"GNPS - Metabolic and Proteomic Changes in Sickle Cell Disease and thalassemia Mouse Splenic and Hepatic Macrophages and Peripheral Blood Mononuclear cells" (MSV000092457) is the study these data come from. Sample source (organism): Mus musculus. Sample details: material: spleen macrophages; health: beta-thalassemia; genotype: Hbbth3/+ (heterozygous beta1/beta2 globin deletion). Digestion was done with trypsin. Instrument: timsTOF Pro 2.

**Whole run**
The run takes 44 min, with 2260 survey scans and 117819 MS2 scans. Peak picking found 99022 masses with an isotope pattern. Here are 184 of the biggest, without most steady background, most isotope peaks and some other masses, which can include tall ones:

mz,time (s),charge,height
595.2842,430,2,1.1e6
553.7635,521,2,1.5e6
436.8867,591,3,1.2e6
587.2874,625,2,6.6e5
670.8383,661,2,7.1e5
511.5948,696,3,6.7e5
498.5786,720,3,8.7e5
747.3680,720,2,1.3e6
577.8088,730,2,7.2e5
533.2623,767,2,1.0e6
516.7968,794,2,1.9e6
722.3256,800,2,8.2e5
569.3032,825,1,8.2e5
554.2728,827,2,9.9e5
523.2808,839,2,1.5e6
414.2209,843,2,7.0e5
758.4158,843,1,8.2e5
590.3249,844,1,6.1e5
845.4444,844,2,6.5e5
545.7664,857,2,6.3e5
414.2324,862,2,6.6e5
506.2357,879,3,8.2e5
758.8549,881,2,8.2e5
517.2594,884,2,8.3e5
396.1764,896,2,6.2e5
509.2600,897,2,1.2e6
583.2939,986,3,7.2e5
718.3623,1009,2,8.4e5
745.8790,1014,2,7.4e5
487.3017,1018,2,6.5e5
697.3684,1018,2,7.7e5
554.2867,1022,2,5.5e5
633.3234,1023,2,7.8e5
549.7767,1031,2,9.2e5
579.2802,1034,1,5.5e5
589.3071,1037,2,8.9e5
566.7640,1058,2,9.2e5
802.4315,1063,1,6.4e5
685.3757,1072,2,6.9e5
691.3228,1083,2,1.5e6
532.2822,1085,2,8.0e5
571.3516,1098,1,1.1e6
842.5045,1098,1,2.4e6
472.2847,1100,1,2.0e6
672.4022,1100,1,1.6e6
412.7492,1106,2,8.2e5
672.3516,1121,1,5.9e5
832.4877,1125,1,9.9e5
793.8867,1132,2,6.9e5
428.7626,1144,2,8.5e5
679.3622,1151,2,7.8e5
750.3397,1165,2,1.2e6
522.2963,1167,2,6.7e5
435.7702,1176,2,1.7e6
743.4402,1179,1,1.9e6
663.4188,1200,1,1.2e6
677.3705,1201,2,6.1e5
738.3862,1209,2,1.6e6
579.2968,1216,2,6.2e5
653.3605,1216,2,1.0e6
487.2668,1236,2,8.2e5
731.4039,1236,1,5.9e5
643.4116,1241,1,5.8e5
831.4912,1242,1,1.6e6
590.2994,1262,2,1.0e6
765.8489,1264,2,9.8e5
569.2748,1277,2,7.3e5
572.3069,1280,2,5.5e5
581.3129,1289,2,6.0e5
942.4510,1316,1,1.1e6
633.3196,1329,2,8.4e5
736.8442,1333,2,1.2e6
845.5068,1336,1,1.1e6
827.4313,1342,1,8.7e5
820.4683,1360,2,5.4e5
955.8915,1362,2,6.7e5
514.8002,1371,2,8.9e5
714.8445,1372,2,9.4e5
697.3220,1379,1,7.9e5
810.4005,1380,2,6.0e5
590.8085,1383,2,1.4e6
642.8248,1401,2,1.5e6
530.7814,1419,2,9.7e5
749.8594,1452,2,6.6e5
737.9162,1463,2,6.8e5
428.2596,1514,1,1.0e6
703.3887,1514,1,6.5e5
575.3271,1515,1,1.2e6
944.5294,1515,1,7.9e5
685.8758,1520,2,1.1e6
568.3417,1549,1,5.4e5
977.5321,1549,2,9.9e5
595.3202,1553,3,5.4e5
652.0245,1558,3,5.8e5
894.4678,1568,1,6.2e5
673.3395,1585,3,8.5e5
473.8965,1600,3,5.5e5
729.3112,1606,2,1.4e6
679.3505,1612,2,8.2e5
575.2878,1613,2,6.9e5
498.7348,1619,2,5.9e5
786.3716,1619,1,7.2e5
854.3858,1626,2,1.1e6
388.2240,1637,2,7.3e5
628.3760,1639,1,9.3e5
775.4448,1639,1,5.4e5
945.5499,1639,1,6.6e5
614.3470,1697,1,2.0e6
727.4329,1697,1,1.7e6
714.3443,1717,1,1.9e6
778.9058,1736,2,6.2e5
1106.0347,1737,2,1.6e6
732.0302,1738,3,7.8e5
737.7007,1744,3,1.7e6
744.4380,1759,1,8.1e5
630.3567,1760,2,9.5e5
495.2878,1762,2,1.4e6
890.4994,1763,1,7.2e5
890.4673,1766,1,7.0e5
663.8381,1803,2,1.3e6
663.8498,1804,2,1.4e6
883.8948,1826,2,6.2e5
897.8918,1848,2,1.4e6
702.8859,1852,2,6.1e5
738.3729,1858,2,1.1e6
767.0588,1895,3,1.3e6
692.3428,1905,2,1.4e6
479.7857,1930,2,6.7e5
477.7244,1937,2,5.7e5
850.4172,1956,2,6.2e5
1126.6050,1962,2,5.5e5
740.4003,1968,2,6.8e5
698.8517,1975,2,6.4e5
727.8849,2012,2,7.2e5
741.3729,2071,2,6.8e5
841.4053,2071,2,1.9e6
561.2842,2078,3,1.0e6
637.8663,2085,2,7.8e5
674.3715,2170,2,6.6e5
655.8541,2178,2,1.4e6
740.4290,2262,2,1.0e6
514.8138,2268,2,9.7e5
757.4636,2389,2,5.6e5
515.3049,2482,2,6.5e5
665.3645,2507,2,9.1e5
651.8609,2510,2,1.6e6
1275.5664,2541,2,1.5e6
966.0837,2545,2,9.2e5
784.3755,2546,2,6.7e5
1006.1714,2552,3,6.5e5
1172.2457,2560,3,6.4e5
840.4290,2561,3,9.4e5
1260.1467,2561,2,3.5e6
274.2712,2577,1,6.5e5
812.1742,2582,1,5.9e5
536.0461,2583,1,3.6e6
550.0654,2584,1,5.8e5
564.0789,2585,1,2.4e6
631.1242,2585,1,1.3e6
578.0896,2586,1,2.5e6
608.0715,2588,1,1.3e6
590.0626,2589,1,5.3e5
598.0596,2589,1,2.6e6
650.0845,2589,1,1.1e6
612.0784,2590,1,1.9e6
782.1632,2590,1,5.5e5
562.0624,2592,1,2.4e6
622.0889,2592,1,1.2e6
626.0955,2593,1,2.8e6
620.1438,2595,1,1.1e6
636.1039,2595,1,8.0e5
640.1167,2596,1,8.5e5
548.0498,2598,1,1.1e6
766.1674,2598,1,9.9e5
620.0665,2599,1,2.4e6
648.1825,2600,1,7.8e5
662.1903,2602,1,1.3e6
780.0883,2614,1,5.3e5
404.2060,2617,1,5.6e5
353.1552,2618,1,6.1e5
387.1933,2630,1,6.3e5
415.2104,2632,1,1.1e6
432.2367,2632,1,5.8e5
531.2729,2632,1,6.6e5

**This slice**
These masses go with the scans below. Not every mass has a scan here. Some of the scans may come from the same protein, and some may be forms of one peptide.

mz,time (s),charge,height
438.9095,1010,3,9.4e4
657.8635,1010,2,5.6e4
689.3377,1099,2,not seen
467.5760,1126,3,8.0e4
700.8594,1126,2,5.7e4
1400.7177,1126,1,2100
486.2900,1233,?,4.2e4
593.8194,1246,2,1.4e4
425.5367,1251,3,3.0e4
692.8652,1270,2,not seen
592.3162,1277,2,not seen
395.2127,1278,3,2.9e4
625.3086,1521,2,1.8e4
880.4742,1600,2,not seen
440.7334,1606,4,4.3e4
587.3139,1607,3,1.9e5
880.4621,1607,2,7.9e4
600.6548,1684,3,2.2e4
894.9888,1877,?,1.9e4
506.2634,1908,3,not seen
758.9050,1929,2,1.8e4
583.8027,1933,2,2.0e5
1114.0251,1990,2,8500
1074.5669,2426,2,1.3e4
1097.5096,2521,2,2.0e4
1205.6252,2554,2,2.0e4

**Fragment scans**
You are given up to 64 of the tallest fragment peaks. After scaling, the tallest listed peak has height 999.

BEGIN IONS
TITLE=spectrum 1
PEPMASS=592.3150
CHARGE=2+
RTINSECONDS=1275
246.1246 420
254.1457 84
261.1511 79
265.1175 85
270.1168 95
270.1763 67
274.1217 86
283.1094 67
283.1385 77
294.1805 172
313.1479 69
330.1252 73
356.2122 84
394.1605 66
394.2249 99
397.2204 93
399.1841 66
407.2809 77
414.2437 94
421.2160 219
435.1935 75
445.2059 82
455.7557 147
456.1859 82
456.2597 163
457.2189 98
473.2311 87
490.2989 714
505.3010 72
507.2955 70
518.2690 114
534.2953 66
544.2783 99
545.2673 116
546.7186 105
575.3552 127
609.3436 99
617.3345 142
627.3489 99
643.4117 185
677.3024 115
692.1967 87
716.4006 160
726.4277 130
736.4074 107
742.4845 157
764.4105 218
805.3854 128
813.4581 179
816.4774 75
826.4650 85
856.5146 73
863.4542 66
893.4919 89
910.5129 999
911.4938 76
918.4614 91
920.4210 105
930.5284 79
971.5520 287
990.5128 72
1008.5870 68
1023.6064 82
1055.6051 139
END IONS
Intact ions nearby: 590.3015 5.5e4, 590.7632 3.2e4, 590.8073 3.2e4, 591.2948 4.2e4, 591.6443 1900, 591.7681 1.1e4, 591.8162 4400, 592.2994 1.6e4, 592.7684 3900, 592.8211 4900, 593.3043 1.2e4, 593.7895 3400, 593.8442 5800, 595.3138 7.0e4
Peak labels: 294.18 (y2+ +FK), 490.30 (y4+ +PV), 726.43 (y6+ +VH), 813.46 (y7+ +S), 910.51 (y8+ +P), 455.76 (y8++), 1023.61 (y9+ +L), 274.12 (b2+ +C(cam)L), 893.49 (y8-NH3+), 246.12 (a2+), 421.22 (internal PSVH), 518.27 (internal PSVHP), 617.33 (internal PSVHPV), 456.26 (y8++ isotope)
Candidate peptides:
- C(cam)LPSVHPVFK | firm, 99%

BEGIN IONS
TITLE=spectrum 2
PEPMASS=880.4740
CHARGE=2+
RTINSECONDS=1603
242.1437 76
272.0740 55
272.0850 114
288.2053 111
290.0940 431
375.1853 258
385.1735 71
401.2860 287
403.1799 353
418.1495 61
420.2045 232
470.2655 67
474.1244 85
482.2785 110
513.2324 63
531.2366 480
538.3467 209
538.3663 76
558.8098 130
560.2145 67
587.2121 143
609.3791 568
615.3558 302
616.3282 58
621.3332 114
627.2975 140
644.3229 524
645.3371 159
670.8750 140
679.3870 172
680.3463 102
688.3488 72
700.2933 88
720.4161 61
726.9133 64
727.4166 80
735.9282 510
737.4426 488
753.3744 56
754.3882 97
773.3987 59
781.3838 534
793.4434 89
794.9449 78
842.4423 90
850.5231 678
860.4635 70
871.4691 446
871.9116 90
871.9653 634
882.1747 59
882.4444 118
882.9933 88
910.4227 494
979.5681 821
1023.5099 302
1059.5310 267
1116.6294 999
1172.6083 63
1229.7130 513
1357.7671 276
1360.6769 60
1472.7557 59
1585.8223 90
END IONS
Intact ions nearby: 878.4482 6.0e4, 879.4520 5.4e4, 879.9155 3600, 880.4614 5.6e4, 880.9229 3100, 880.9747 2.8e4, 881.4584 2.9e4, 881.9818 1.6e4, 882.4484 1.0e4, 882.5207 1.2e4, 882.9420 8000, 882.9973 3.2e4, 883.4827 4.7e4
Peak labels: 288.21 (y2+ +LR), 401.29 (y3+ +L), 538.35 (y4+ +H), 609.38 (y5+ +A), 737.44 (y6+ +Q), 850.52 (y7+ +L), 979.57 (y8+ +E), 1116.63 (y9+ +H), 558.81 (y9++), 1229.71 (y10+ +L), 615.36 (y10++), 1357.77 (y11+ +Q), 679.39 (y11++), 735.93 (y12++ +L), 793.44 (y13++ +D), 290.09 (b3+ +SSD), 403.18 (b4+ +L), 531.24 (b5+ +Q), 644.32 (b6+ +L), 781.38 (b7+ +H), 910.42 (b8+ +E), 1023.51 (b9+ +L), 680.35 (b12++ +QAH), 1472.76 (b13+ +L), 1585.82 (b14+ +L), 720.42 (y6-NH3+), 670.88 (y11-NH3++), 726.91 (y12-H2O++), 727.42 (y12-NH3++), 272.09 (b3-H2O+), 385.17 (b4-H2O+), 513.23 (b5-H2O+), 627.30 (b6-NH3+), 375.19 (a4+), 616.33 (a6+), 871.47 (p-H2O++), 871.97 (p-NH3++)
Candidate peptides:
- SSDLQLHELQAHLLR | firm, 99%

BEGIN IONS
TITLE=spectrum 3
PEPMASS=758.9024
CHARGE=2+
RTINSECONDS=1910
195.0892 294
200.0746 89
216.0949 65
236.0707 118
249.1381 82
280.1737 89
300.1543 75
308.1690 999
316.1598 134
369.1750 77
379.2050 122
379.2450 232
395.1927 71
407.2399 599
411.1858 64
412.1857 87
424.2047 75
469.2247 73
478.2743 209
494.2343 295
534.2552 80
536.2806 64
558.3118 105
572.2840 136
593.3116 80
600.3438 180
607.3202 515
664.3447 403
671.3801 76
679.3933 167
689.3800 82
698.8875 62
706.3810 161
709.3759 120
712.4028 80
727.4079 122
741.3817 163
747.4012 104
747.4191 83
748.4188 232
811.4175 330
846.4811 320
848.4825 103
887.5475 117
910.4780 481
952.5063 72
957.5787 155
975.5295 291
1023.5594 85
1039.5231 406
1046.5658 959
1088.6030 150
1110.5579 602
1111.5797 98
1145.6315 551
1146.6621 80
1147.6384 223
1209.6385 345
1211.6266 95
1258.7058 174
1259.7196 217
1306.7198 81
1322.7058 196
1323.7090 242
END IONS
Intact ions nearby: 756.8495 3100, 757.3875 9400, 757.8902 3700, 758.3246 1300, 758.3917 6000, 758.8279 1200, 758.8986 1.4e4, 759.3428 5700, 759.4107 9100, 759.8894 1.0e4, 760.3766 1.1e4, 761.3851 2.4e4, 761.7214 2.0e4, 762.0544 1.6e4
Peak labels: 494.23 (y4+), 593.31 (y5+ +V), 664.34 (y6+ +A), 811.42 (y7+ +F), 910.48 (y8+ +V), 1039.52 (y9+ +E), 1110.56 (y10+ +A), 1209.64 (y11+ +V), 1322.71 (y12+ +L), 195.09 (b2+ +GH), 308.17 (b3+ +L), 407.24 (b4+ +V), 478.27 (b5+ +A), 607.32 (b6+ +E), 706.38 (b7+ +V), 1023.56 (b10+ +FAV), 600.34 (y6-CH4SO+), 846.48 (y8-CH4SO+), 975.53 (y9-CH4SO+), 1046.57 (y10-CH4SO+), 1145.63 (y11-CH4SO+), 1258.71 (y12-CH4SO+), 280.17 (a3+), 379.25 (a4+), 300.15 (internal VAE), 1259.72 (y12-CH4SO+ isotope), 1323.71 (y12+ isotope)
Candidate peptides:
- GHLVAEVFAVATM(ox)R | firm, 99%

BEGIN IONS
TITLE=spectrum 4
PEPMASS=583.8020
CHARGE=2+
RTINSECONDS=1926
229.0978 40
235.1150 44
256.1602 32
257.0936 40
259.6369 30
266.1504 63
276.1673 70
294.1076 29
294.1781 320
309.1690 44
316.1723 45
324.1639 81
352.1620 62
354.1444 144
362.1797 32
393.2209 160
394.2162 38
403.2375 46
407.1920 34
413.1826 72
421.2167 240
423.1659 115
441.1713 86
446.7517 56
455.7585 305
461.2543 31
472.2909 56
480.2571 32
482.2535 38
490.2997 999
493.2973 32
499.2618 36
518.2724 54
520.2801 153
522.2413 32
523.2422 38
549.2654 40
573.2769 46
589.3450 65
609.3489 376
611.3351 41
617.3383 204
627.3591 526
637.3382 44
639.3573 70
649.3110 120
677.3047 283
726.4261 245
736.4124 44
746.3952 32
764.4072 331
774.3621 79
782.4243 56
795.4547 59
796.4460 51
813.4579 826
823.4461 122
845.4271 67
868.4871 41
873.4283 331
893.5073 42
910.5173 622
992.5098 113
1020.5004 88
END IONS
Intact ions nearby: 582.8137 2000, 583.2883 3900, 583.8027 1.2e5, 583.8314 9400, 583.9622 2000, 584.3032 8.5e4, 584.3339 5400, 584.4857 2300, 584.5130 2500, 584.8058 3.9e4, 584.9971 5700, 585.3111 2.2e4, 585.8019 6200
Relative to scan 1, this peptide measures about 17.03 Da lighter. The peaks in common include that scan's y2+, y4+, y6+, y7+, y8+ and y8++. Shifted by that mass: that scan's b2+ to 257.09.
Peak labels: 294.18 (y2+ +FK), 490.30 (y4+ +PV), 627.36 (y5+ +H), 726.43 (y6+ +V), 813.46 (y7+ +S), 910.52 (y8+ +P), 455.76 (y8++), 257.09 (b2+ +C(pyrocam)L), 354.14 (b3+ +P), 677.30 (b6+ +SVH), 774.36 (b7+ +P), 873.43 (b8+ +V), 1020.50 (b9+ +F), 276.17 (y2-H2O+), 472.29 (y4-H2O+), 795.45 (y7-H2O+), 446.75 (y8-H2O++), 423.17 (b4-H2O+), 522.24 (b5-H2O+), 229.10 (a2+), 649.31 (a6+), 845.43 (a8+), 324.16 (internal SVH), 421.22 (internal PSVH), 518.27 (internal PSVHP), 617.34 (internal PSVHPV)
Candidate peptides:
- C(pyrocam)LPSVHPVFK | fair, 75%
- none of these | speculative, 25%

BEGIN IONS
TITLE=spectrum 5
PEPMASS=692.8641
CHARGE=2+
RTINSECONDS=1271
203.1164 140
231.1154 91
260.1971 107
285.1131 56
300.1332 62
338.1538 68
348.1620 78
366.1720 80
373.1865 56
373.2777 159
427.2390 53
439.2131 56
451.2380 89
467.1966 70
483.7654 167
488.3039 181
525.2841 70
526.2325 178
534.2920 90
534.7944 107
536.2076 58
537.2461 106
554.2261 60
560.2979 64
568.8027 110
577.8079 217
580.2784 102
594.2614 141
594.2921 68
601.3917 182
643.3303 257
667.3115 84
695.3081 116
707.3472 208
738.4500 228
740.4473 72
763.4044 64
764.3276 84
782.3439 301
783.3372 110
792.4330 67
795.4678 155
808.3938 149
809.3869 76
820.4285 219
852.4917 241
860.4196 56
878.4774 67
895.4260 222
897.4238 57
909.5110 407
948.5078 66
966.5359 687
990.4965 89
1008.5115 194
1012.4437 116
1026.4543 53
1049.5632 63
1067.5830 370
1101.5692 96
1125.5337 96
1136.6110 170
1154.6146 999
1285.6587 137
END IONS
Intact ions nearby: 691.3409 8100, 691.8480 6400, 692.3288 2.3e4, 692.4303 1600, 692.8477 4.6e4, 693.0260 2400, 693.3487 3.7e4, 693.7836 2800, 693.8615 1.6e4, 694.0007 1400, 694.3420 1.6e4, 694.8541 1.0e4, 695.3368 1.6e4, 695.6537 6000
Peak labels: 260.20 (y2+ +LK), 373.28 (y3+ +L), 488.30 (y4+ +D), 601.39 (y5+ +L), 738.45 (y6+ +H), 795.47 (y7+ +G), 852.49 (y8+ +G), 909.51 (y9+ +G), 966.54 (y10+ +G), 483.77 (y10++), 1067.58 (y11+ +T), 534.29 (y11++), 1154.61 (y12+ +S), 577.81 (y12++), 1285.66 (y13+ +M), 643.33 (y13++), 231.12 (b2+ +VM), 897.42 (b10+), 1012.44 (b11+ +D), 1125.53 (b12+ +L), 1049.56 (y11-H2O+), 525.28 (y11-H2O++), 1136.61 (y12-H2O+), 568.80 (y12-H2O++), 300.13 (b3-H2O+), 534.79 (y11++ isotope)
Candidate peptides:
- VMSTGGGGHLDLLK | firm, 99%

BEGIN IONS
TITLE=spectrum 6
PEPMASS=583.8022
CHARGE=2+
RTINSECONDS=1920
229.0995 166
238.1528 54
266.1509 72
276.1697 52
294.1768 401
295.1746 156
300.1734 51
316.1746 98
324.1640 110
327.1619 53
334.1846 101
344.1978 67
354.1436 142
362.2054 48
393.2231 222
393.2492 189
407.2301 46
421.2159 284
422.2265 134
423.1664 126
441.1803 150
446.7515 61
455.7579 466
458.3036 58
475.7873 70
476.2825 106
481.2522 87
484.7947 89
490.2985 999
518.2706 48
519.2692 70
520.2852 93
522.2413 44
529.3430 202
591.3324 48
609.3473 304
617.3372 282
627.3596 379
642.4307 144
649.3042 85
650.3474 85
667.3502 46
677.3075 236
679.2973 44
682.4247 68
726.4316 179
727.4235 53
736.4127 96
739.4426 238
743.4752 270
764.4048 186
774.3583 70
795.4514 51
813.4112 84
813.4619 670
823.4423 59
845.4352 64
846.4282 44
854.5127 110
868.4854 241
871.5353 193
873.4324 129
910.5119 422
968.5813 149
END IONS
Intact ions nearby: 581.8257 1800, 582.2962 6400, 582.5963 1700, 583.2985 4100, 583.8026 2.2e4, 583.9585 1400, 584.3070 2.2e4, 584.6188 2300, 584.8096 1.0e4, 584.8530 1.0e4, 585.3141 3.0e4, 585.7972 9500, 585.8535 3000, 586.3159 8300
Relative to scan 1, the neutral mass is about 17.03 Da lighter. Recurring here: scan 1's y2+, y4+, y6+, y7+, y8+ and y8++.
Peak labels: 294.18 (y2+ +FK), 393.25 (y3+ +V), 490.30 (y4+ +P), 627.36 (y5+ +H), 726.43 (y6+ +V), 813.46 (y7+ +S), 407.23 (y7++), 910.51 (y8+ +P), 455.76 (y8++), 354.14 (b3+ +C(pyrocam)LP), 441.18 (b4+ +S), 677.31 (b6+ +VH), 774.36 (b7+ +P), 873.43 (b8+ +V), 276.17 (y2-H2O+), 795.45 (y7-H2O+), 446.75 (y8-H2O++), 423.17 (b4-H2O+), 522.24 (b5-H2O+), 229.10 (a2+), 845.44 (a8+), 324.16 (internal SVH), 334.18 (internal VHP), 344.20 (internal PVF), 421.22 (internal PSVH), 481.25 (internal HPVF), 518.27 (internal PSVHP), 617.34 (internal PSVHPV)
Candidate peptides:
- C(pyrocam)LPSVHPVFK | fair, 75%
- none of these | speculative, 25%

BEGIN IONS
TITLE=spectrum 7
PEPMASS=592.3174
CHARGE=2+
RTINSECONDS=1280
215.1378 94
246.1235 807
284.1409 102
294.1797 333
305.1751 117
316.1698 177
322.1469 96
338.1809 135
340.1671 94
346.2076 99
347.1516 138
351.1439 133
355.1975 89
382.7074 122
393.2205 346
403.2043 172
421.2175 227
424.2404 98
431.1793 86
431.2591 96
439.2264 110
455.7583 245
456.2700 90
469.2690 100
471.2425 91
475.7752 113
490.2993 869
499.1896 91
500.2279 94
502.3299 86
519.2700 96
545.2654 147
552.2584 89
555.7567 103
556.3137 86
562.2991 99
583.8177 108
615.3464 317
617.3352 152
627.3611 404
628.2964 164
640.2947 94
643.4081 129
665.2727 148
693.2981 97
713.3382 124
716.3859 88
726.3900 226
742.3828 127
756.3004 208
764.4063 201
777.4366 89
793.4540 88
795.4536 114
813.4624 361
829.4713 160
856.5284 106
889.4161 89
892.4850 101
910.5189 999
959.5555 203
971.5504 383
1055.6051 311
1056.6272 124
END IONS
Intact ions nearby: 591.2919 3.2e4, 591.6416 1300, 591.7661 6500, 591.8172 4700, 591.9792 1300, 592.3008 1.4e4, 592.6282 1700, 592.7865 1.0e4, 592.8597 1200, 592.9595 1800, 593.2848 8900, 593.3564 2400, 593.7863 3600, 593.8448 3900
Same precursor as scan 1 and at about the same time. Shared peaks include that scan's y2+, y4+, y7+, y8+ and y8++.
Peak labels: 294.18 (y2+ +FK), 490.30 (y4+ +PV), 627.36 (y5+ +H), 813.46 (y7+ +SV), 910.52 (y8+ +P), 455.76 (y8++), 519.27 (b9++), 795.45 (y7-H2O+), 246.12 (a2+), 421.22 (internal PSVH)
Candidate peptides:
- C(cam)LPSVHPVFK | firm, 98%

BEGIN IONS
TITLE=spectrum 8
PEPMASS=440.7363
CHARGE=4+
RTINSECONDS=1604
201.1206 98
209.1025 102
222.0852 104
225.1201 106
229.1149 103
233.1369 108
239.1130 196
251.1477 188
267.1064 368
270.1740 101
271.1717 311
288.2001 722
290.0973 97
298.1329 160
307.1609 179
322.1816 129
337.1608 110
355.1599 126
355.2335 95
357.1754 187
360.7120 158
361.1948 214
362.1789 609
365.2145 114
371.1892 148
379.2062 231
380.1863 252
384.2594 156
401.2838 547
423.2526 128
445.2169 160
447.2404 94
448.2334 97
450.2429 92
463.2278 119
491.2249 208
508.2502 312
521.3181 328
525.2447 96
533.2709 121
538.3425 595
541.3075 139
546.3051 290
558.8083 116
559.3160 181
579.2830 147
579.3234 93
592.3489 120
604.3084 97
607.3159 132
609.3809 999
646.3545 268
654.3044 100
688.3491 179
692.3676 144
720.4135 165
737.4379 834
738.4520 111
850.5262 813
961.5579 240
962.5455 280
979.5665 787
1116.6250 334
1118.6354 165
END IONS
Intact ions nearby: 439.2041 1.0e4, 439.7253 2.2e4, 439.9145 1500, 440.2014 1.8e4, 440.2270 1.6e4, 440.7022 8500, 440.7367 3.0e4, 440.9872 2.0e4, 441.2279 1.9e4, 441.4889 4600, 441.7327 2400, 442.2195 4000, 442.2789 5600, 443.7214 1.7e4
Same neutral mass as scan 2, at another charge and at about the same time. The peaks in common include that scan's y3+, y4+, y5+, y6+, y7+, y8+, y9+ and y9++.
Peak labels: 288.20 (y2+ +LR), 401.28 (y3+ +L), 538.34 (y4+ +H), 609.38 (y5+ +A), 737.44 (y6+ +Q), 850.53 (y7+ +L), 979.57 (y8+ +E), 1116.63 (y9+ +H), 558.81 (y9++), 290.10 (b3+ +SSD), 271.17 (y2-NH3+), 384.26 (y3-NH3+), 521.32 (y4-NH3+), 592.35 (y5-NH3+), 720.41 (y6-NH3+), 360.71 (y6-NH3++), 961.56 (y8-H2O+), 962.55 (y8-NH3+), 209.10 (internal AH), 239.11 (internal HE-CO), 251.15 (internal LH), 267.11 (internal HE), 337.16 (internal QAH), 355.23 (internal LQL), 357.18 (internal DLQ), 371.19 (internal ELQ), 379.21 (internal QLH), 450.24 (internal LQAH), 508.25 (internal QLHE)
Candidate peptides:
- SSDLQLHELQAHLLR | firm, 99%

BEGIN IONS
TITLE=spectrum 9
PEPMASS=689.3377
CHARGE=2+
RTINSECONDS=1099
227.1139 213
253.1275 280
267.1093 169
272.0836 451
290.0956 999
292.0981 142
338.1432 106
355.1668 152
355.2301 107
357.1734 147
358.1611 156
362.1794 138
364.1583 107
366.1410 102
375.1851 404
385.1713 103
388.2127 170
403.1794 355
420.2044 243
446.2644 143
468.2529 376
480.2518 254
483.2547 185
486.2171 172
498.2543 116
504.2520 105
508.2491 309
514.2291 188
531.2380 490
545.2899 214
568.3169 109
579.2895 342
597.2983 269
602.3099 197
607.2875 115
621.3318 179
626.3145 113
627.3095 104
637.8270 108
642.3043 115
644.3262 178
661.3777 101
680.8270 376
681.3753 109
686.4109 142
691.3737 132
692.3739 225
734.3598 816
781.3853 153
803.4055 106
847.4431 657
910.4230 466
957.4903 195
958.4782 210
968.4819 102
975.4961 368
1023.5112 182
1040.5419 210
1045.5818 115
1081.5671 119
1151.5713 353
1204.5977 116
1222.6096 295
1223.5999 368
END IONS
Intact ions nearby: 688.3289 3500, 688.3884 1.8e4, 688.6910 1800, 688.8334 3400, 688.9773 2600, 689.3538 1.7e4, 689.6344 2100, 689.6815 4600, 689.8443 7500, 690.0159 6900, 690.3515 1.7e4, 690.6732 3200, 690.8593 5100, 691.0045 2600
Compared with scan 8, the neutral mass is about 382.26 Da lighter. Recurring here: scan 8's b3+. Shifted by that mass: that scan's y8+ to 597.30 (y5+ here), y9+ to 734.36 (y6+ here).
Peak labels: 227.11 (y2+ +AH), 355.17 (y3+ +Q), 468.25 (y4+ +L), 597.30 (y5+ +E), 734.36 (y6+ +H), 847.44 (y7+ +L), 975.50 (y8+ +Q), 602.31 (y10++ +DL), 290.10 (b3+ +SSD), 403.18 (b4+ +L), 531.24 (b5+ +Q), 644.33 (b6+ +L), 781.39 (b7+ +H), 910.42 (b8+ +E), 1023.51 (b9+ +L), 1151.57 (b10+ +Q), 1222.61 (b11+ +A), 338.14 (y3-NH3+), 579.29 (y5-H2O+), 957.49 (y8-H2O+), 958.48 (y8-NH3+), 272.08 (b3-H2O+), 385.17 (b4-H2O+), 626.31 (b6-H2O+), 1204.60 (b11-H2O+), 375.19 (a4+), 680.83 (p-NH3++), 267.11 (internal HE), 508.25 (internal QLHE)
Candidate peptides:
- SSDLQLHELQAH | firm, 99%

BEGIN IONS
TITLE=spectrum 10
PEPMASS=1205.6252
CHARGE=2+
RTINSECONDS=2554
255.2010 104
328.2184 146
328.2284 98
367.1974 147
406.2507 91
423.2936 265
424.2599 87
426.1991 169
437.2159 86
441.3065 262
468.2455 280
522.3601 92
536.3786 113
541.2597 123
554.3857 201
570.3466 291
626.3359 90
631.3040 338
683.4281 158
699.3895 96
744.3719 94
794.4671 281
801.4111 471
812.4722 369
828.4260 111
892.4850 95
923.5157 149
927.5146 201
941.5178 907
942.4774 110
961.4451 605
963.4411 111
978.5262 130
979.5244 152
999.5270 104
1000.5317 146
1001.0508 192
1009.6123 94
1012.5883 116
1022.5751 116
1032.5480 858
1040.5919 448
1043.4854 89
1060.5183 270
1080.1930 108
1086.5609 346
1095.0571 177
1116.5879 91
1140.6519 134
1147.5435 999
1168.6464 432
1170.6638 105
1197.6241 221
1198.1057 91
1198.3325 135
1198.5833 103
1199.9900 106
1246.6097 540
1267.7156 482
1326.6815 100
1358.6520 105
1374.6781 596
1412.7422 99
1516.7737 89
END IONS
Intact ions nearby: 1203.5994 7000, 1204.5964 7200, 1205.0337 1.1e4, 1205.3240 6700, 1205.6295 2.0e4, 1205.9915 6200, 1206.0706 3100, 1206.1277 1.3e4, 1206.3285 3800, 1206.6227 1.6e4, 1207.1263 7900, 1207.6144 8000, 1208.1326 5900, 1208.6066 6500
Peak labels: 1086.56 (y9+), 1032.55 (y18++), 541.26 (b6+), 999.53 (b10+), 426.20 (b5-H2O+)
Candidate peptides:
- TGSTPPPIFTPLDPPM(ox)DWLLAK | tentative, 60%
- none of these | tentative, 40%

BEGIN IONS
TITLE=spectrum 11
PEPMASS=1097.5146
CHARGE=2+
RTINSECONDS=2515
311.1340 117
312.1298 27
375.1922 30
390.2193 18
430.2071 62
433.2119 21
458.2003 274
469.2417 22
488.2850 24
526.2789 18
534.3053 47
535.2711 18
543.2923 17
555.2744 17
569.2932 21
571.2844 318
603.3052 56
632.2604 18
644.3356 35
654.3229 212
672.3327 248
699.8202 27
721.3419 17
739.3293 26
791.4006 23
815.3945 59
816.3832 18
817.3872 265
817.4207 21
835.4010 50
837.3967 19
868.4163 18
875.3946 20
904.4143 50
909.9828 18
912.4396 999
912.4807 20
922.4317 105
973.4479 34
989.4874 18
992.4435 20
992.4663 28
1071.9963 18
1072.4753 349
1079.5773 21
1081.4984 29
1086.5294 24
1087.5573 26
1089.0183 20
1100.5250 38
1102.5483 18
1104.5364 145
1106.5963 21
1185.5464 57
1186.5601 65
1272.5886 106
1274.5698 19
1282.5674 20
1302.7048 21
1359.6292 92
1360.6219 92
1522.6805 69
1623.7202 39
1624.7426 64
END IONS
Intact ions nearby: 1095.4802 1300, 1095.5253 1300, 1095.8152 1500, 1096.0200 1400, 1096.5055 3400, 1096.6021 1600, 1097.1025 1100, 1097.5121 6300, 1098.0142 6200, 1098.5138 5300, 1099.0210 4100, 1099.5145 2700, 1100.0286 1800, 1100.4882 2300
Peak labels: 375.19 (y3+ +AER), 488.29 (y4+ +L), 603.31 (y5+ +D), 815.39 (y7+ +PD), 912.44 (y8+ +P), 1072.48 (y9+ +C(cam)), 1185.55 (y10+ +L), 1272.59 (y11+ +S), 1359.63 (y12+ +S), 1522.68 (y13+ +Y), 1623.72 (y14+ +T), 311.13 (b4+), 458.20 (b5+ +F), 571.28 (b6+ +L), 672.33 (b7+ +T), 835.40 (b8+ +Y), 922.43 (b9+ +S), 1282.57 (b12+ +SLC(cam)), 654.32 (b7-H2O+), 817.39 (b8-H2O+), 904.41 (b9-H2O+), 992.44 (b10-NH3+), 1104.54 (b11-H2O+), 430.21 (a5+), 543.29 (a6+), 644.34 (a7+), 1186.56 (y10+ isotope), 1360.62 (y12+ isotope)
Candidate peptides:
- (pyro)-QAGAFLTYSSLC(cam)PPDDLAER | firm, 99%

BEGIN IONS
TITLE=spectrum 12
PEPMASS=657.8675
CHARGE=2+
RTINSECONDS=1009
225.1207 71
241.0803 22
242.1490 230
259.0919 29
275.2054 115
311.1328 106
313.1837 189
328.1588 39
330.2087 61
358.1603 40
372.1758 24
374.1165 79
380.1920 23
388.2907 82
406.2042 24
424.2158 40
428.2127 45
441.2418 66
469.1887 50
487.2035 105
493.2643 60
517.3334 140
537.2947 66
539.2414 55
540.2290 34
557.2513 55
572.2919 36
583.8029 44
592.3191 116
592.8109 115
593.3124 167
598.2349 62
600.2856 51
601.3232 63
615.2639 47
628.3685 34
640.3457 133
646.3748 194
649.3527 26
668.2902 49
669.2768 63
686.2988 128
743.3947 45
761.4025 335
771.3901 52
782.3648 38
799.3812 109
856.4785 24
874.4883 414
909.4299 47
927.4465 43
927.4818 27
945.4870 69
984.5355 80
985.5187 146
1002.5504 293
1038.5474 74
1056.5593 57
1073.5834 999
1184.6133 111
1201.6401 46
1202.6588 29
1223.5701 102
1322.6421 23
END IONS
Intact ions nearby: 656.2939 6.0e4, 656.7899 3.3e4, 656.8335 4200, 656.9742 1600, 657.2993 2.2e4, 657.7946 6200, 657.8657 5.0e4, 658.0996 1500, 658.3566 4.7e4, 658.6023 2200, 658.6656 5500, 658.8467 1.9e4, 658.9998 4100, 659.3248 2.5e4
Peak labels: 275.21 (y2+ +KK), 388.29 (y3+ +L), 517.33 (y4+ +E), 646.37 (y5+ +E), 761.40 (y6+ +D), 874.49 (y7+ +L), 1002.55 (y8+ +Q), 1073.58 (y9+ +A), 537.29 (y9++), 1201.64 (y10+ +Q), 601.32 (y10++), 242.15 (b2+ +LQ), 313.18 (b3+ +A), 441.24 (b4+ +Q), 927.45 (b8+), 628.37 (y5-H2O+), 743.39 (y6-H2O+), 856.48 (y7-H2O+), 984.54 (y8-H2O+), 985.52 (y8-NH3+), 493.26 (y8-NH3++), 1056.56 (y9-NH3+), 1184.61 (y10-NH3+), 592.32 (y10-H2O++), 592.81 (y10-NH3++), 225.12 (b2-NH3+), 424.22 (b4-NH3+), 909.43 (b8-H2O+), 649.35 (p-NH3++), 241.08 (internal EE-H2O), 259.09 (internal EE), 328.16 (internal QAQ), 358.16 (internal LDE), 372.18 (internal EEL), 374.12 (internal DEE), 428.21 (internal AQLD), 487.20 (internal LDEE), 593.31 (y10-NH3++ isotope)
Candidate peptides:
- LQAQLDEELKK | firm, 99%

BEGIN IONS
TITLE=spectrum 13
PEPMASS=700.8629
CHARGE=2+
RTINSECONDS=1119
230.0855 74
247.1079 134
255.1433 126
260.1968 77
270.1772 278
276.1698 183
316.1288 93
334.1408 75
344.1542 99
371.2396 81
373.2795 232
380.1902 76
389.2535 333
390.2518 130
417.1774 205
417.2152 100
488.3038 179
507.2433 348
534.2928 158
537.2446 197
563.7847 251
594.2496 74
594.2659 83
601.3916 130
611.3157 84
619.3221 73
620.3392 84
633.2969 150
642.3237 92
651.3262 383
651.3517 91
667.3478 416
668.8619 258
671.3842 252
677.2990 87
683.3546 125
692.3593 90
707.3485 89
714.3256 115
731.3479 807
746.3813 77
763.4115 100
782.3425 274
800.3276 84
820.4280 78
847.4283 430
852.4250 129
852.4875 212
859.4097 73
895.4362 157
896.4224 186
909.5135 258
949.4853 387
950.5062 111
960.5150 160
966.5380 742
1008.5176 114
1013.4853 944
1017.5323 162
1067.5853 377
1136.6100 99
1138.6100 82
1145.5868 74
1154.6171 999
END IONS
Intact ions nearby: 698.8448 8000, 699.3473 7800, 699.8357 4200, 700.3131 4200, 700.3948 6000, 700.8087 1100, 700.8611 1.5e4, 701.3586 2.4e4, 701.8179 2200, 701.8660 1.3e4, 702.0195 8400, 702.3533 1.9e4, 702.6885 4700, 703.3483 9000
Compared with scan 5, the neutral mass is about 16.00 Da heavier. Shared peaks include scan 5's y4+, y5+, y8+, y9+, y10+, y11+, y11++ and y12+. Moved by the same mass, divided by the ion's charge: that scan's b2+ to 247.11, y13++ to 651.33.
Peak labels: 260.20 (y2+ +LK), 373.28 (y3+ +L), 488.30 (y4+ +D), 601.39 (y5+ +L), 852.49 (y8+ +GGH), 909.51 (y9+ +G), 966.54 (y10+ +G), 1067.59 (y11+ +T), 534.29 (y11++), 1154.62 (y12+ +S), 651.33 (y13++ +M(ox)), 247.11 (b2+ +VM(ox)), 334.14 (b3+ +S), 800.33 (b9+), 1136.61 (y12-H2O+), 642.32 (y13-H2O++), 316.13 (b3-H2O+), 417.18 (b4-H2O+), 668.86 (p-CH4SO++), 692.36 (p-NH3++)
Candidate peptides:
- VM(ox)STGGGGHLDLLK | firm, 99%

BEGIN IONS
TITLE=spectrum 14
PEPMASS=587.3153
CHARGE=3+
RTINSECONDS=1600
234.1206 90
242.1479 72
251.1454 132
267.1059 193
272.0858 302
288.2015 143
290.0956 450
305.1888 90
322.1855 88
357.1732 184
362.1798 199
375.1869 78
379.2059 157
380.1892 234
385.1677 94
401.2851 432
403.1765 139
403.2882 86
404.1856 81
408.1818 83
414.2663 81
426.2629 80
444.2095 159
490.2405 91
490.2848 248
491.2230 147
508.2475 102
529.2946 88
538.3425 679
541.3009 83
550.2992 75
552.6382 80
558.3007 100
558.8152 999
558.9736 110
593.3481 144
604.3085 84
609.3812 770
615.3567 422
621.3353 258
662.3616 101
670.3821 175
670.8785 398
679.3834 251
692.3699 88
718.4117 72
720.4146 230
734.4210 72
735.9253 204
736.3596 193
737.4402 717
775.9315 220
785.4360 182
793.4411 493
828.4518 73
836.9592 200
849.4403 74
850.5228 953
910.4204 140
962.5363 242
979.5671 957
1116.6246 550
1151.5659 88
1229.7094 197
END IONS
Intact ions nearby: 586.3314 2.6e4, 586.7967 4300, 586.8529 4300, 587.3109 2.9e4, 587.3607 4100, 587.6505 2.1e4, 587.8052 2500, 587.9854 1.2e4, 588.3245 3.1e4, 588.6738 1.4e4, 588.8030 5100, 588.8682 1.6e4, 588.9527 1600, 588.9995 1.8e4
Same neutral mass as scan 8, in a different charge state and at about the same time. Recurring here: scan 8's y3+, y4+, y5+, y6+, y7+, y8+, y9+ and y9++.
Peak labels: 288.20 (y2+ +LR), 401.29 (y3+ +L), 538.34 (y4+ +H), 609.38 (y5+ +A), 737.44 (y6+ +Q), 850.52 (y7+ +L), 979.57 (y8+ +E), 490.28 (y8++), 1116.62 (y9+ +H), 558.82 (y9++), 1229.71 (y10+ +L), 615.36 (y10++), 679.38 (y11++ +Q), 735.93 (y12++ +L), 793.44 (y13++ +D), 529.29 (y13+++), 836.96 (y14++ +S), 290.10 (b3+ +SSD), 403.18 (b4+ +L), 910.42 (b8+), 1151.57 (b10+ +LQ), 720.41 (y6-NH3+), 962.54 (y8-NH3+), 550.30 (y9-NH3++), 670.38 (y11-H2O++), 670.88 (y11-NH3++), 828.45 (y14-NH3++), 272.09 (b3-H2O+), 385.17 (b4-H2O+), 375.19 (a4+), 242.15 (internal LQ), 267.11 (internal HE), 322.19 (internal AHL), 357.17 (internal DLQ), 362.18 (internal LHE-H2O), 379.21 (internal QLH), 380.19 (internal LHE), 444.21 (internal SDLQ), 508.25 (internal QLHE)
Candidate peptides:
- SSDLQLHELQAHLLR | firm, 99%

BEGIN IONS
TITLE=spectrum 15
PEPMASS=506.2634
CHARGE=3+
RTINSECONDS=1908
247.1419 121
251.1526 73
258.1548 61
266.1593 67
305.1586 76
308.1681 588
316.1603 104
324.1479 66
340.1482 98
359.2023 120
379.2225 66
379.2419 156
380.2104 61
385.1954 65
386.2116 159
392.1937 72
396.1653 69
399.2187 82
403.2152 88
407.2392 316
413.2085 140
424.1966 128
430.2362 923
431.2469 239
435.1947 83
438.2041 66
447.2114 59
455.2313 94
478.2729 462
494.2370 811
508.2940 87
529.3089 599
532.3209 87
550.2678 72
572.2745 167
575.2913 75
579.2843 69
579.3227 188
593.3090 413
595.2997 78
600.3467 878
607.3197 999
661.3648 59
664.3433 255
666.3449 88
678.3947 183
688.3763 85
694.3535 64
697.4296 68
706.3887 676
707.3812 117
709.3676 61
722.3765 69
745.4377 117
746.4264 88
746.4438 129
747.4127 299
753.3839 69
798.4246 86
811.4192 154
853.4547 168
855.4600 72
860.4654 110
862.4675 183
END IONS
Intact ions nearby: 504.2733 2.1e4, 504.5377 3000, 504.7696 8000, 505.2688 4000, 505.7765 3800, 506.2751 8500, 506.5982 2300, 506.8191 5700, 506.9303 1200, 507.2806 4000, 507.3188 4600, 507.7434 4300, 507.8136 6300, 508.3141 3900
The same neutral mass as scan 3, at another charge and at about the same time. The peaks in common include that scan's b4+, b5+, b6+, b7+, y4+, y5+, y6+ and y7+.
Peak labels: 494.24 (y4+), 593.31 (y5+ +V), 664.34 (y6+ +A), 811.42 (y7+ +F), 308.17 (b3+ +GHL), 407.24 (b4+ +V), 478.27 (b5+ +A), 607.32 (b6+ +E), 706.39 (b7+ +V), 853.45 (b8+ +F), 258.15 (y2-CH4SO+), 359.20 (y3-CH4SO+), 529.31 (y5-CH4SO+), 575.29 (y5-H2O+), 600.35 (y6-CH4SO+), 747.41 (y7-CH4SO+), 688.38 (b7-H2O+), 379.24 (a4+), 579.32 (a6+), 678.39 (a7+), 247.14 (internal VF)
Candidate peptides:
- GHLVAEVFAVATM(ox)R | firm, 99%

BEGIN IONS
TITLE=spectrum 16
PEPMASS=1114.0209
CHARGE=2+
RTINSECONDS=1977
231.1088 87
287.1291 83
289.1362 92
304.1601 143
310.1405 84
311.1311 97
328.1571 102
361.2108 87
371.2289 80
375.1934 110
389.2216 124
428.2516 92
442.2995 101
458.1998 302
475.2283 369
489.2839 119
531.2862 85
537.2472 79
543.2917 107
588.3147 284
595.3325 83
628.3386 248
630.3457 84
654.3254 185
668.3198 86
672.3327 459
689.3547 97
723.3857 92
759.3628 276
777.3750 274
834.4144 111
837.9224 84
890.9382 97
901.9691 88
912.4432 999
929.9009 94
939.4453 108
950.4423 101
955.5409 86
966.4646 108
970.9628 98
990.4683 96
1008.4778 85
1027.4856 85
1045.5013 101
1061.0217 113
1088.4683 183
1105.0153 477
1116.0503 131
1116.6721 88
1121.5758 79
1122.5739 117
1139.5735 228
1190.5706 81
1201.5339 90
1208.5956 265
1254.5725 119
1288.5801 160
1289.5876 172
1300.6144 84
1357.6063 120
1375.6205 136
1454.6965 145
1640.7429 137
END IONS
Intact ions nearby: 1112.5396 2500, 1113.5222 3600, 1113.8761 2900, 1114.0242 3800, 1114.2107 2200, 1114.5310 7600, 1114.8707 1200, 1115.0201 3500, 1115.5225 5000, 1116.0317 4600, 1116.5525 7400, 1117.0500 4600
Peak labels: 304.16 (y2+ +ER), 375.19 (y3+ +A), 1088.47 (y9+), 1201.53 (y10+ +L), 1288.58 (y11+ +S), 1375.62 (y12+ +S), 950.44 (y16++), 328.16 (b4+), 475.23 (b5+ +F), 588.31 (b6+ +L), 689.35 (b7+ +T), 939.45 (b9+ +YS), 1139.57 (b11+ +SL), 1357.61 (y12-H2O+), 311.13 (b4-NH3+), 458.20 (b5-NH3+), 672.33 (b7-NH3+), 834.41 (b8-H2O+), 1008.48 (b10-H2O+), 1121.58 (b11-H2O+), 1105.02 (p-H2O++), 1289.59 (y11+ isotope)
Candidate peptides:
- QAGAFLTYSSLC(cam)P(ox)PDDLAER | speculative, 35%
- QAGAFLTYSSLC(cam)PP(ox)DDLAER | speculative, 35%
- none of these | speculative, 30%

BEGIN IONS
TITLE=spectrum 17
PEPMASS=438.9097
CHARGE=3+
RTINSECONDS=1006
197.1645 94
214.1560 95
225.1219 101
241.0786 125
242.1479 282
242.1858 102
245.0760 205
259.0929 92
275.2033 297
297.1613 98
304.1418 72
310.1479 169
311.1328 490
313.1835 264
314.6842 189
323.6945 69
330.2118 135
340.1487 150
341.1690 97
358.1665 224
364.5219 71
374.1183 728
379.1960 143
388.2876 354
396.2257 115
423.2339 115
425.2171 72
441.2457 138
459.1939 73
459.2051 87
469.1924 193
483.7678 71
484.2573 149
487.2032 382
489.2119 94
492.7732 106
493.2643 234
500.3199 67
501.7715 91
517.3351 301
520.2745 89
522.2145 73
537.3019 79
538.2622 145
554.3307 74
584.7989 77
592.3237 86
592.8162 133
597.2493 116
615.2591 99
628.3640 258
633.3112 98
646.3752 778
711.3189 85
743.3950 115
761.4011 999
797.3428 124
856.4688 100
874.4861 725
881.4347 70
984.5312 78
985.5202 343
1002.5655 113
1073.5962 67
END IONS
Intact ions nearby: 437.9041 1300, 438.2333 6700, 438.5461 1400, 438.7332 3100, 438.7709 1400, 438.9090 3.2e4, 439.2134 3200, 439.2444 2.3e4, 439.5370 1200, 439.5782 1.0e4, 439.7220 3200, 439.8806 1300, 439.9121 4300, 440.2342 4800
Same neutral mass as scan 12, at another charge and at about the same time. The peaks in common include scan 12's y3+, y4+, y5+, y6+, y7+, y8+, y9+ and y9++.
Peak labels: 275.20 (y2+ +KK), 388.29 (y3+ +L), 517.34 (y4+ +E), 646.38 (y5+ +E), 323.69 (y5++), 761.40 (y6+ +D), 874.49 (y7+ +L), 1002.57 (y8+ +Q), 501.77 (y8++), 1073.60 (y9+ +A), 537.30 (y9++), 242.15 (b2+ +LQ), 313.18 (b3+ +A), 441.25 (b4+ +Q), 554.33 (b5+ +L), 628.36 (y5-H2O+), 314.68 (y5-H2O++), 743.40 (y6-H2O+), 856.47 (y7-H2O+), 984.53 (y8-H2O+), 985.52 (y8-NH3+), 492.77 (y8-H2O++), 493.26 (y8-NH3++), 592.32 (y10-H2O++), 592.82 (y10-NH3++), 225.12 (b2-NH3+), 423.23 (b4-H2O+), 214.16 (a2+), 242.19 (internal LK), 245.08 (internal DE), 259.09 (internal EE), 374.12 (internal DEE), 487.20 (internal LDEE)
Candidate peptides:
- LQAQLDEELKK | firm, 99%

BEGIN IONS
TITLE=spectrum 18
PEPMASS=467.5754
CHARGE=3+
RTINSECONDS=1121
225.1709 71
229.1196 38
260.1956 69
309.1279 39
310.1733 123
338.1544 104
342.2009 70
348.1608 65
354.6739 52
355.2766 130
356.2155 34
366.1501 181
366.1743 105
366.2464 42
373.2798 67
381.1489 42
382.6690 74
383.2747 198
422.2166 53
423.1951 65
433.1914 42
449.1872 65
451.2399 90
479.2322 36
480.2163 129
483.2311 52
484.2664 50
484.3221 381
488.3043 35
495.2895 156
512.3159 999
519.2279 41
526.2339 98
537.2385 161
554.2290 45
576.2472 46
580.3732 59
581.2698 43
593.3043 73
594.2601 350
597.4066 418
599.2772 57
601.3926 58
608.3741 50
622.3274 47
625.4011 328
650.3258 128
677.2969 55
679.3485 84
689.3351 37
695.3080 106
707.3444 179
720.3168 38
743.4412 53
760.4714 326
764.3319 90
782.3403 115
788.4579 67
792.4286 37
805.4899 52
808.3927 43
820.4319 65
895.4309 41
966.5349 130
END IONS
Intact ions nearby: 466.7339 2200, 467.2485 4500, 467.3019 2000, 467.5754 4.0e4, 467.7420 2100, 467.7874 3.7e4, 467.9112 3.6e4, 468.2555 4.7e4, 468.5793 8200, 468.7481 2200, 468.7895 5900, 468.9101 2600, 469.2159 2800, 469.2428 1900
The same neutral mass as scan 13, in a different charge state and at about the same time. Shared peaks include that scan's y2+, y3+, y4+, y5+ and y10+.
Peak labels: 260.20 (y2+ +LK), 373.28 (y3+ +L), 488.30 (y4+ +D), 601.39 (y5+ +L), 966.53 (y10+), 599.28 (b8-CH4SO+)
Candidate peptides:
- VM(ox)STGGGGHLDLLK | good, 90%

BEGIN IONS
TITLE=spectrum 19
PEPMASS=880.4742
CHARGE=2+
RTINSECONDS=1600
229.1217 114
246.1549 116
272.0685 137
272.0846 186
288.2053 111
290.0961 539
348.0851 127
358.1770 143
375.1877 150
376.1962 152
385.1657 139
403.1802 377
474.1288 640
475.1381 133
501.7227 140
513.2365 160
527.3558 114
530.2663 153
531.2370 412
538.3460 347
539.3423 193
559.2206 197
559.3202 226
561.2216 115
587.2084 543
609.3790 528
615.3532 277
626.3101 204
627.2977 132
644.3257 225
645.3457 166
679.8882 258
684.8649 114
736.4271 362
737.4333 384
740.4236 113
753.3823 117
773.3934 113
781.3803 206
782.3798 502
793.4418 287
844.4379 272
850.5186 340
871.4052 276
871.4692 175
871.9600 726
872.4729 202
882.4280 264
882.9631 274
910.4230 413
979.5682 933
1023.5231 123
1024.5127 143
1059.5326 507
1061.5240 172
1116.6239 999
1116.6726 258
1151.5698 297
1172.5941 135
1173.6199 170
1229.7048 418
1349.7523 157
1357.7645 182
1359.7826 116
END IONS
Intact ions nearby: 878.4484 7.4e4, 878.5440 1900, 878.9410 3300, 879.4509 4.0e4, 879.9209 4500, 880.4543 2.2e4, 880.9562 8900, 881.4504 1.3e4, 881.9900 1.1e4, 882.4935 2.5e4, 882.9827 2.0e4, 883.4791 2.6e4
Same precursor as scan 2 and at about the same time. The peaks in common include that scan's y6+, y7+, y8+, y9+, y10+, y10++, y11+ and y13++.
Peak labels: 288.21 (y2+ +LR), 538.35 (y4+ +HL), 609.38 (y5+ +A), 737.43 (y6+ +Q), 850.52 (y7+ +L), 979.57 (y8+ +E), 1116.62 (y9+ +H), 1229.70 (y10+ +L), 615.35 (y10++), 1357.76 (y11+ +Q), 793.44 (y13++ +DL), 290.10 (b3+ +SSD), 403.18 (b4+ +L), 531.24 (b5+ +Q), 644.33 (b6+ +L), 781.38 (b7+ +H), 910.42 (b8+ +E), 1023.52 (b9+ +L), 1151.57 (b10+ +Q), 272.08 (b3-H2O+), 385.17 (b4-H2O+), 513.24 (b5-H2O+), 626.31 (b6-H2O+), 627.30 (b6-NH3+), 375.19 (a4+), 753.38 (a7+), 882.43 (a8+), 871.47 (p-H2O++), 871.96 (p-NH3++)
Candidate peptides:
- SSDLQLHELQAHLLR | firm, 99%

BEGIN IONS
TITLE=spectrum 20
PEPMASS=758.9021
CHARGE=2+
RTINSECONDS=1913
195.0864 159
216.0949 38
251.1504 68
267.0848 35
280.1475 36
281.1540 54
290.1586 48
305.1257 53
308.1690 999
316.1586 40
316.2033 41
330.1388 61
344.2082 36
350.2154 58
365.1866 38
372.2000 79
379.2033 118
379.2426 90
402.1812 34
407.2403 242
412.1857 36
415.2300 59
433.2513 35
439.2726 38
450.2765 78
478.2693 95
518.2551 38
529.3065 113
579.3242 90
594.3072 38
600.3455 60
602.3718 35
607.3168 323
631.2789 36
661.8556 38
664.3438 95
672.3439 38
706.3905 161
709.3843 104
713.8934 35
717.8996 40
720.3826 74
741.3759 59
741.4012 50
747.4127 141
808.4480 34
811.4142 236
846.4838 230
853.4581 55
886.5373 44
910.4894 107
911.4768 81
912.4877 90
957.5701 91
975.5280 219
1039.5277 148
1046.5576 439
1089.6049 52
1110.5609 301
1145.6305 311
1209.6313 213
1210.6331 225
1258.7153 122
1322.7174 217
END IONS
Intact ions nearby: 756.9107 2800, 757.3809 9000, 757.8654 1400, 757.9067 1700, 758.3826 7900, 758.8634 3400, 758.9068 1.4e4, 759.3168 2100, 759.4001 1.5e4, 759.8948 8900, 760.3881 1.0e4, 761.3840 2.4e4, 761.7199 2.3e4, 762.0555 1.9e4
Same precursor as scan 3 and at about the same time. Shared peaks include scan 3's b7+, y6+, y7+, y8+, y9+, y10+, y11+ and y12+.
Peak labels: 664.34 (y6+), 811.41 (y7+ +F), 910.49 (y8+ +V), 1039.53 (y9+ +E), 1110.56 (y10+ +A), 1209.63 (y11+ +V), 1322.72 (y12+ +L), 661.86 (y12++), 195.09 (b2+ +GH), 308.17 (b3+ +L), 407.24 (b4+ +V), 478.27 (b5+ +A), 607.32 (b6+ +E), 706.39 (b7+ +V), 853.46 (b8+ +F), 305.13 (y2-NH3+), 529.31 (y5-CH4SO+), 600.35 (y6-CH4SO+), 747.41 (y7-CH4SO+), 846.48 (y8-CH4SO+), 975.53 (y9-CH4SO+), 1046.56 (y10-CH4SO+), 1145.63 (y11-CH4SO+), 1258.72 (y12-CH4SO+), 290.16 (b3-H2O+), 379.24 (a4+), 579.32 (a6+), 251.15 (internal HL), 1210.63 (y11+ isotope)
Candidate peptides:
- GHLVAEVFAVATM(ox)R | firm, 99%

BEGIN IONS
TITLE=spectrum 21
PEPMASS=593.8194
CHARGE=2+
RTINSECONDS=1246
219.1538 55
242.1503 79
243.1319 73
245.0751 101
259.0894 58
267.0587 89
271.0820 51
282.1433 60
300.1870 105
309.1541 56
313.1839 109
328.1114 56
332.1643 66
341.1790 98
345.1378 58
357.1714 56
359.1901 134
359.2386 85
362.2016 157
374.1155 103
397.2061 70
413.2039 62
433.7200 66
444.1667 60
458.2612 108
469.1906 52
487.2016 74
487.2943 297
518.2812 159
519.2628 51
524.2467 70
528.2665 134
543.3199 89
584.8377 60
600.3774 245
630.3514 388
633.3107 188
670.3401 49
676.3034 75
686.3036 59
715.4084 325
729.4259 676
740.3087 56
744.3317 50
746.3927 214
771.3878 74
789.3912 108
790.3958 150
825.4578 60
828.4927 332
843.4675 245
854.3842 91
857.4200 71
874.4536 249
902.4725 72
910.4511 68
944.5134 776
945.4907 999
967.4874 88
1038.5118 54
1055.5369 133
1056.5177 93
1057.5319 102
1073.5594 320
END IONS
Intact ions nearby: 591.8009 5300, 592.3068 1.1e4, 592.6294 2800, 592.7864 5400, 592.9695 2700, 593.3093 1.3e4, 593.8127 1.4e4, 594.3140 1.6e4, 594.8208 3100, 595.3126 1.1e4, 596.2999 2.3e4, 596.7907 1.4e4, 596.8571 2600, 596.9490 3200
Compared with scan 17, the neutral mass is about 128.08 Da lighter. Shared peaks include scan 17's b2+ and b3+. Moved by the same mass: scan 17's y5+ to 518.28 (y4+ here), y6+ to 633.31 (y5+ here), y7+ to 746.39 (y6+ here).
Peak labels: 518.28 (y4+), 633.31 (y5+ +D), 746.39 (y6+ +L), 874.45 (y7+ +Q), 945.49 (y8+ +A), 1073.56 (y9+ +Q), 242.15 (b2+ +LQ), 313.18 (b3+ +A), 857.42 (y7-NH3+), 1055.54 (y9-H2O+), 1056.52 (y9-NH3+), 528.27 (y9-H2O++), 487.20 (internal LDEE)
Candidate peptides:
- LQAQLDEELK | firm, 99%
Likely interfering peptide: IETQDIQALR, 2+, precursor 593.82. Ions: 243.13 (b2+), 359.24 (y3+), 715.41 (y6+), 843.47 (y7+), 944.51 (y8+)

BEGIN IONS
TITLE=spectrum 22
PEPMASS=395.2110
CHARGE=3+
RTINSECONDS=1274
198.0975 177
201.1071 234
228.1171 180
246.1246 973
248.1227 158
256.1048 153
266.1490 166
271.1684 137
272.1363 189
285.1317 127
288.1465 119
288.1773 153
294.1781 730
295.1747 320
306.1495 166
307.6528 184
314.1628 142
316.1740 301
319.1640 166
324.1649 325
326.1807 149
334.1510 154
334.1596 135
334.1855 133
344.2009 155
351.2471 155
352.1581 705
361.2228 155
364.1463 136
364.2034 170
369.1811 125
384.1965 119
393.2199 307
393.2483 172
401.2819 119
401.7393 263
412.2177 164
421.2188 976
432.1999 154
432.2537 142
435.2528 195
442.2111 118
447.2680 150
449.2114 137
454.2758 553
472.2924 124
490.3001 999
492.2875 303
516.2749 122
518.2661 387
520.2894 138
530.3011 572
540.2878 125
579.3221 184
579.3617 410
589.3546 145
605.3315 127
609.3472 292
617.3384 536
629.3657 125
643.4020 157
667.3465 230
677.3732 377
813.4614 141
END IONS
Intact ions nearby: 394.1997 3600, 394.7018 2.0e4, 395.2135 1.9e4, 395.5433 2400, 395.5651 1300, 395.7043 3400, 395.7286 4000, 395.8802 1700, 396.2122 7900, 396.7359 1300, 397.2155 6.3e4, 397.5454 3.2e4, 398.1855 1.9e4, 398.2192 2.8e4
The same neutral mass as scan 1, in a different charge state and at about the same time. Recurring here: that scan's y2+, y4+ and y7+.
Peak labels: 294.18 (y2+ +FK), 393.25 (y3+ +V), 490.30 (y4+ +P), 813.46 (y7+ +SVH), 472.29 (y4-H2O+), 246.12 (a2+)
Candidate peptides:
- C(cam)LPSVHPVFK | good, 90%

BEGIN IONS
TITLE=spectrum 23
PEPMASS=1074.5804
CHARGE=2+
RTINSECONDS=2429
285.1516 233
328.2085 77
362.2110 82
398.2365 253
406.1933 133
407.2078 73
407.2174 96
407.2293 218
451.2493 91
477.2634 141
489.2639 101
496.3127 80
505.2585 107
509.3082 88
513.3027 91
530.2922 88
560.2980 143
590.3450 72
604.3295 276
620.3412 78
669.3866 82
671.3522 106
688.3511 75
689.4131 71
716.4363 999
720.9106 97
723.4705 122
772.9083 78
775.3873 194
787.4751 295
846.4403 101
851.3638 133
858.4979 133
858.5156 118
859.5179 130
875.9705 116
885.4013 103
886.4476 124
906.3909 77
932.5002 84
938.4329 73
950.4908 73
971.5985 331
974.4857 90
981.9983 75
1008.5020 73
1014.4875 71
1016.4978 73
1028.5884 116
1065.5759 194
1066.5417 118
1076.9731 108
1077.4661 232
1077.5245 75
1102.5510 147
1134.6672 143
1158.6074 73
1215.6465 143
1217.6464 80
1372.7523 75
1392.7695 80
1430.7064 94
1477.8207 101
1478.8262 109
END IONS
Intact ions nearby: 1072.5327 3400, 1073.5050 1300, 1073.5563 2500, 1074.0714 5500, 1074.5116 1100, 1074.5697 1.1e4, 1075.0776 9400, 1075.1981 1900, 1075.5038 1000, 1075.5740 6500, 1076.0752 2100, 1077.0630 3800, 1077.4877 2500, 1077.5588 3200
Peak labels: 407.23 (y3+ +M(ox)LK), 716.44 (y6+ +PLV), 787.48 (y7+ +A), 858.52 (y8+ +A), 971.60 (y9+ +L), 1134.67 (y10+ +Y), 1477.82 (y13+ +SQQ), 875.97 (y15++ +LC(cam)), 932.50 (y16++ +I), 285.15 (b3+ +ANV), 398.24 (b4+ +I), 671.35 (b6+ +LC(cam)), 886.45 (b8+ +SQ), 1014.49 (b9+ +Q), 1065.58 (p-H2O++), 859.52 (y8+ isotope), 1478.83 (y13+ isotope)
Candidate peptides:
- ANVILC(cam)SQQYLAAPLVM(ox)LK | firm, 99%

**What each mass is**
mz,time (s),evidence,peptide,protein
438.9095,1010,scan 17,LQAQLDEELKK,Alox15
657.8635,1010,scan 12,LQAQLDEELKK,Alox15
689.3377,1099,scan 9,SSDLQLHELQAH,Alox15
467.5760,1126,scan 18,VM(ox)STGGGGHLDLLK,Alox15
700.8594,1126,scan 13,VM(ox)STGGGGHLDLLK,Alox15
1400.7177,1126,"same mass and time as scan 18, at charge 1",VM(ox)STGGGGHLDLLK,Alox15
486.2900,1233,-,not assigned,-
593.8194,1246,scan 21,LQAQLDEELK,Alox15
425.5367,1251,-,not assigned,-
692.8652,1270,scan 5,VMSTGGGGHLDLLK,Alox15
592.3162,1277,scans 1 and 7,C(cam)LPSVHPVFK,Alox15
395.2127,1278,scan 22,C(cam)LPSVHPVFK,Alox15
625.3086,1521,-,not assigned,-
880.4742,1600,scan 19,SSDLQLHELQAHLLR,Alox15
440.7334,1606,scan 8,SSDLQLHELQAHLLR,Alox15
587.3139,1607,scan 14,SSDLQLHELQAHLLR,Alox15
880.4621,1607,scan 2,SSDLQLHELQAHLLR,Alox15
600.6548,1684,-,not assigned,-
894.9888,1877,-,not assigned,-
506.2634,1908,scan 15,GHLVAEVFAVATM(ox)R,Alox15
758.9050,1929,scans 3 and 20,GHLVAEVFAVATM(ox)R,Alox15
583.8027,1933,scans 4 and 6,C(pyrocam)LPSVHPVFK (uncertain),"Alox15, if the peptide is right"
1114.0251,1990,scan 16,QAGAFLTYSSLC(cam)P(ox)PDDLAER (only a guess),"Alox15, if the peptide is right"
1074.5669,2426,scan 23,ANVILC(cam)SQQYLAAPLVM(ox)LK,Alox15
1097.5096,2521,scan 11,(pyro)-QAGAFLTYSSLC(cam)PPDDLAER,Alox15
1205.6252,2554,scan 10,TGSTPPPIFTPLDPPM(ox)DWLLAK (uncertain),"Alox15, if the peptide is right"

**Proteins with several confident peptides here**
- Scans 1, 2, 3, 5, 7, 8, 9, 11, 12, 13, 14, 15, 17, 18, 19, 20, 21, 22 and 23: 9 peptides of Polyunsaturated fatty acid lipoxygenase ALOX15 (Alox15, P39654). These scans cover residues 261-271, 287-305, 350-388 and 418-451 of its 663 residues. Scans 4, 6, 10 and 16 may belong here too.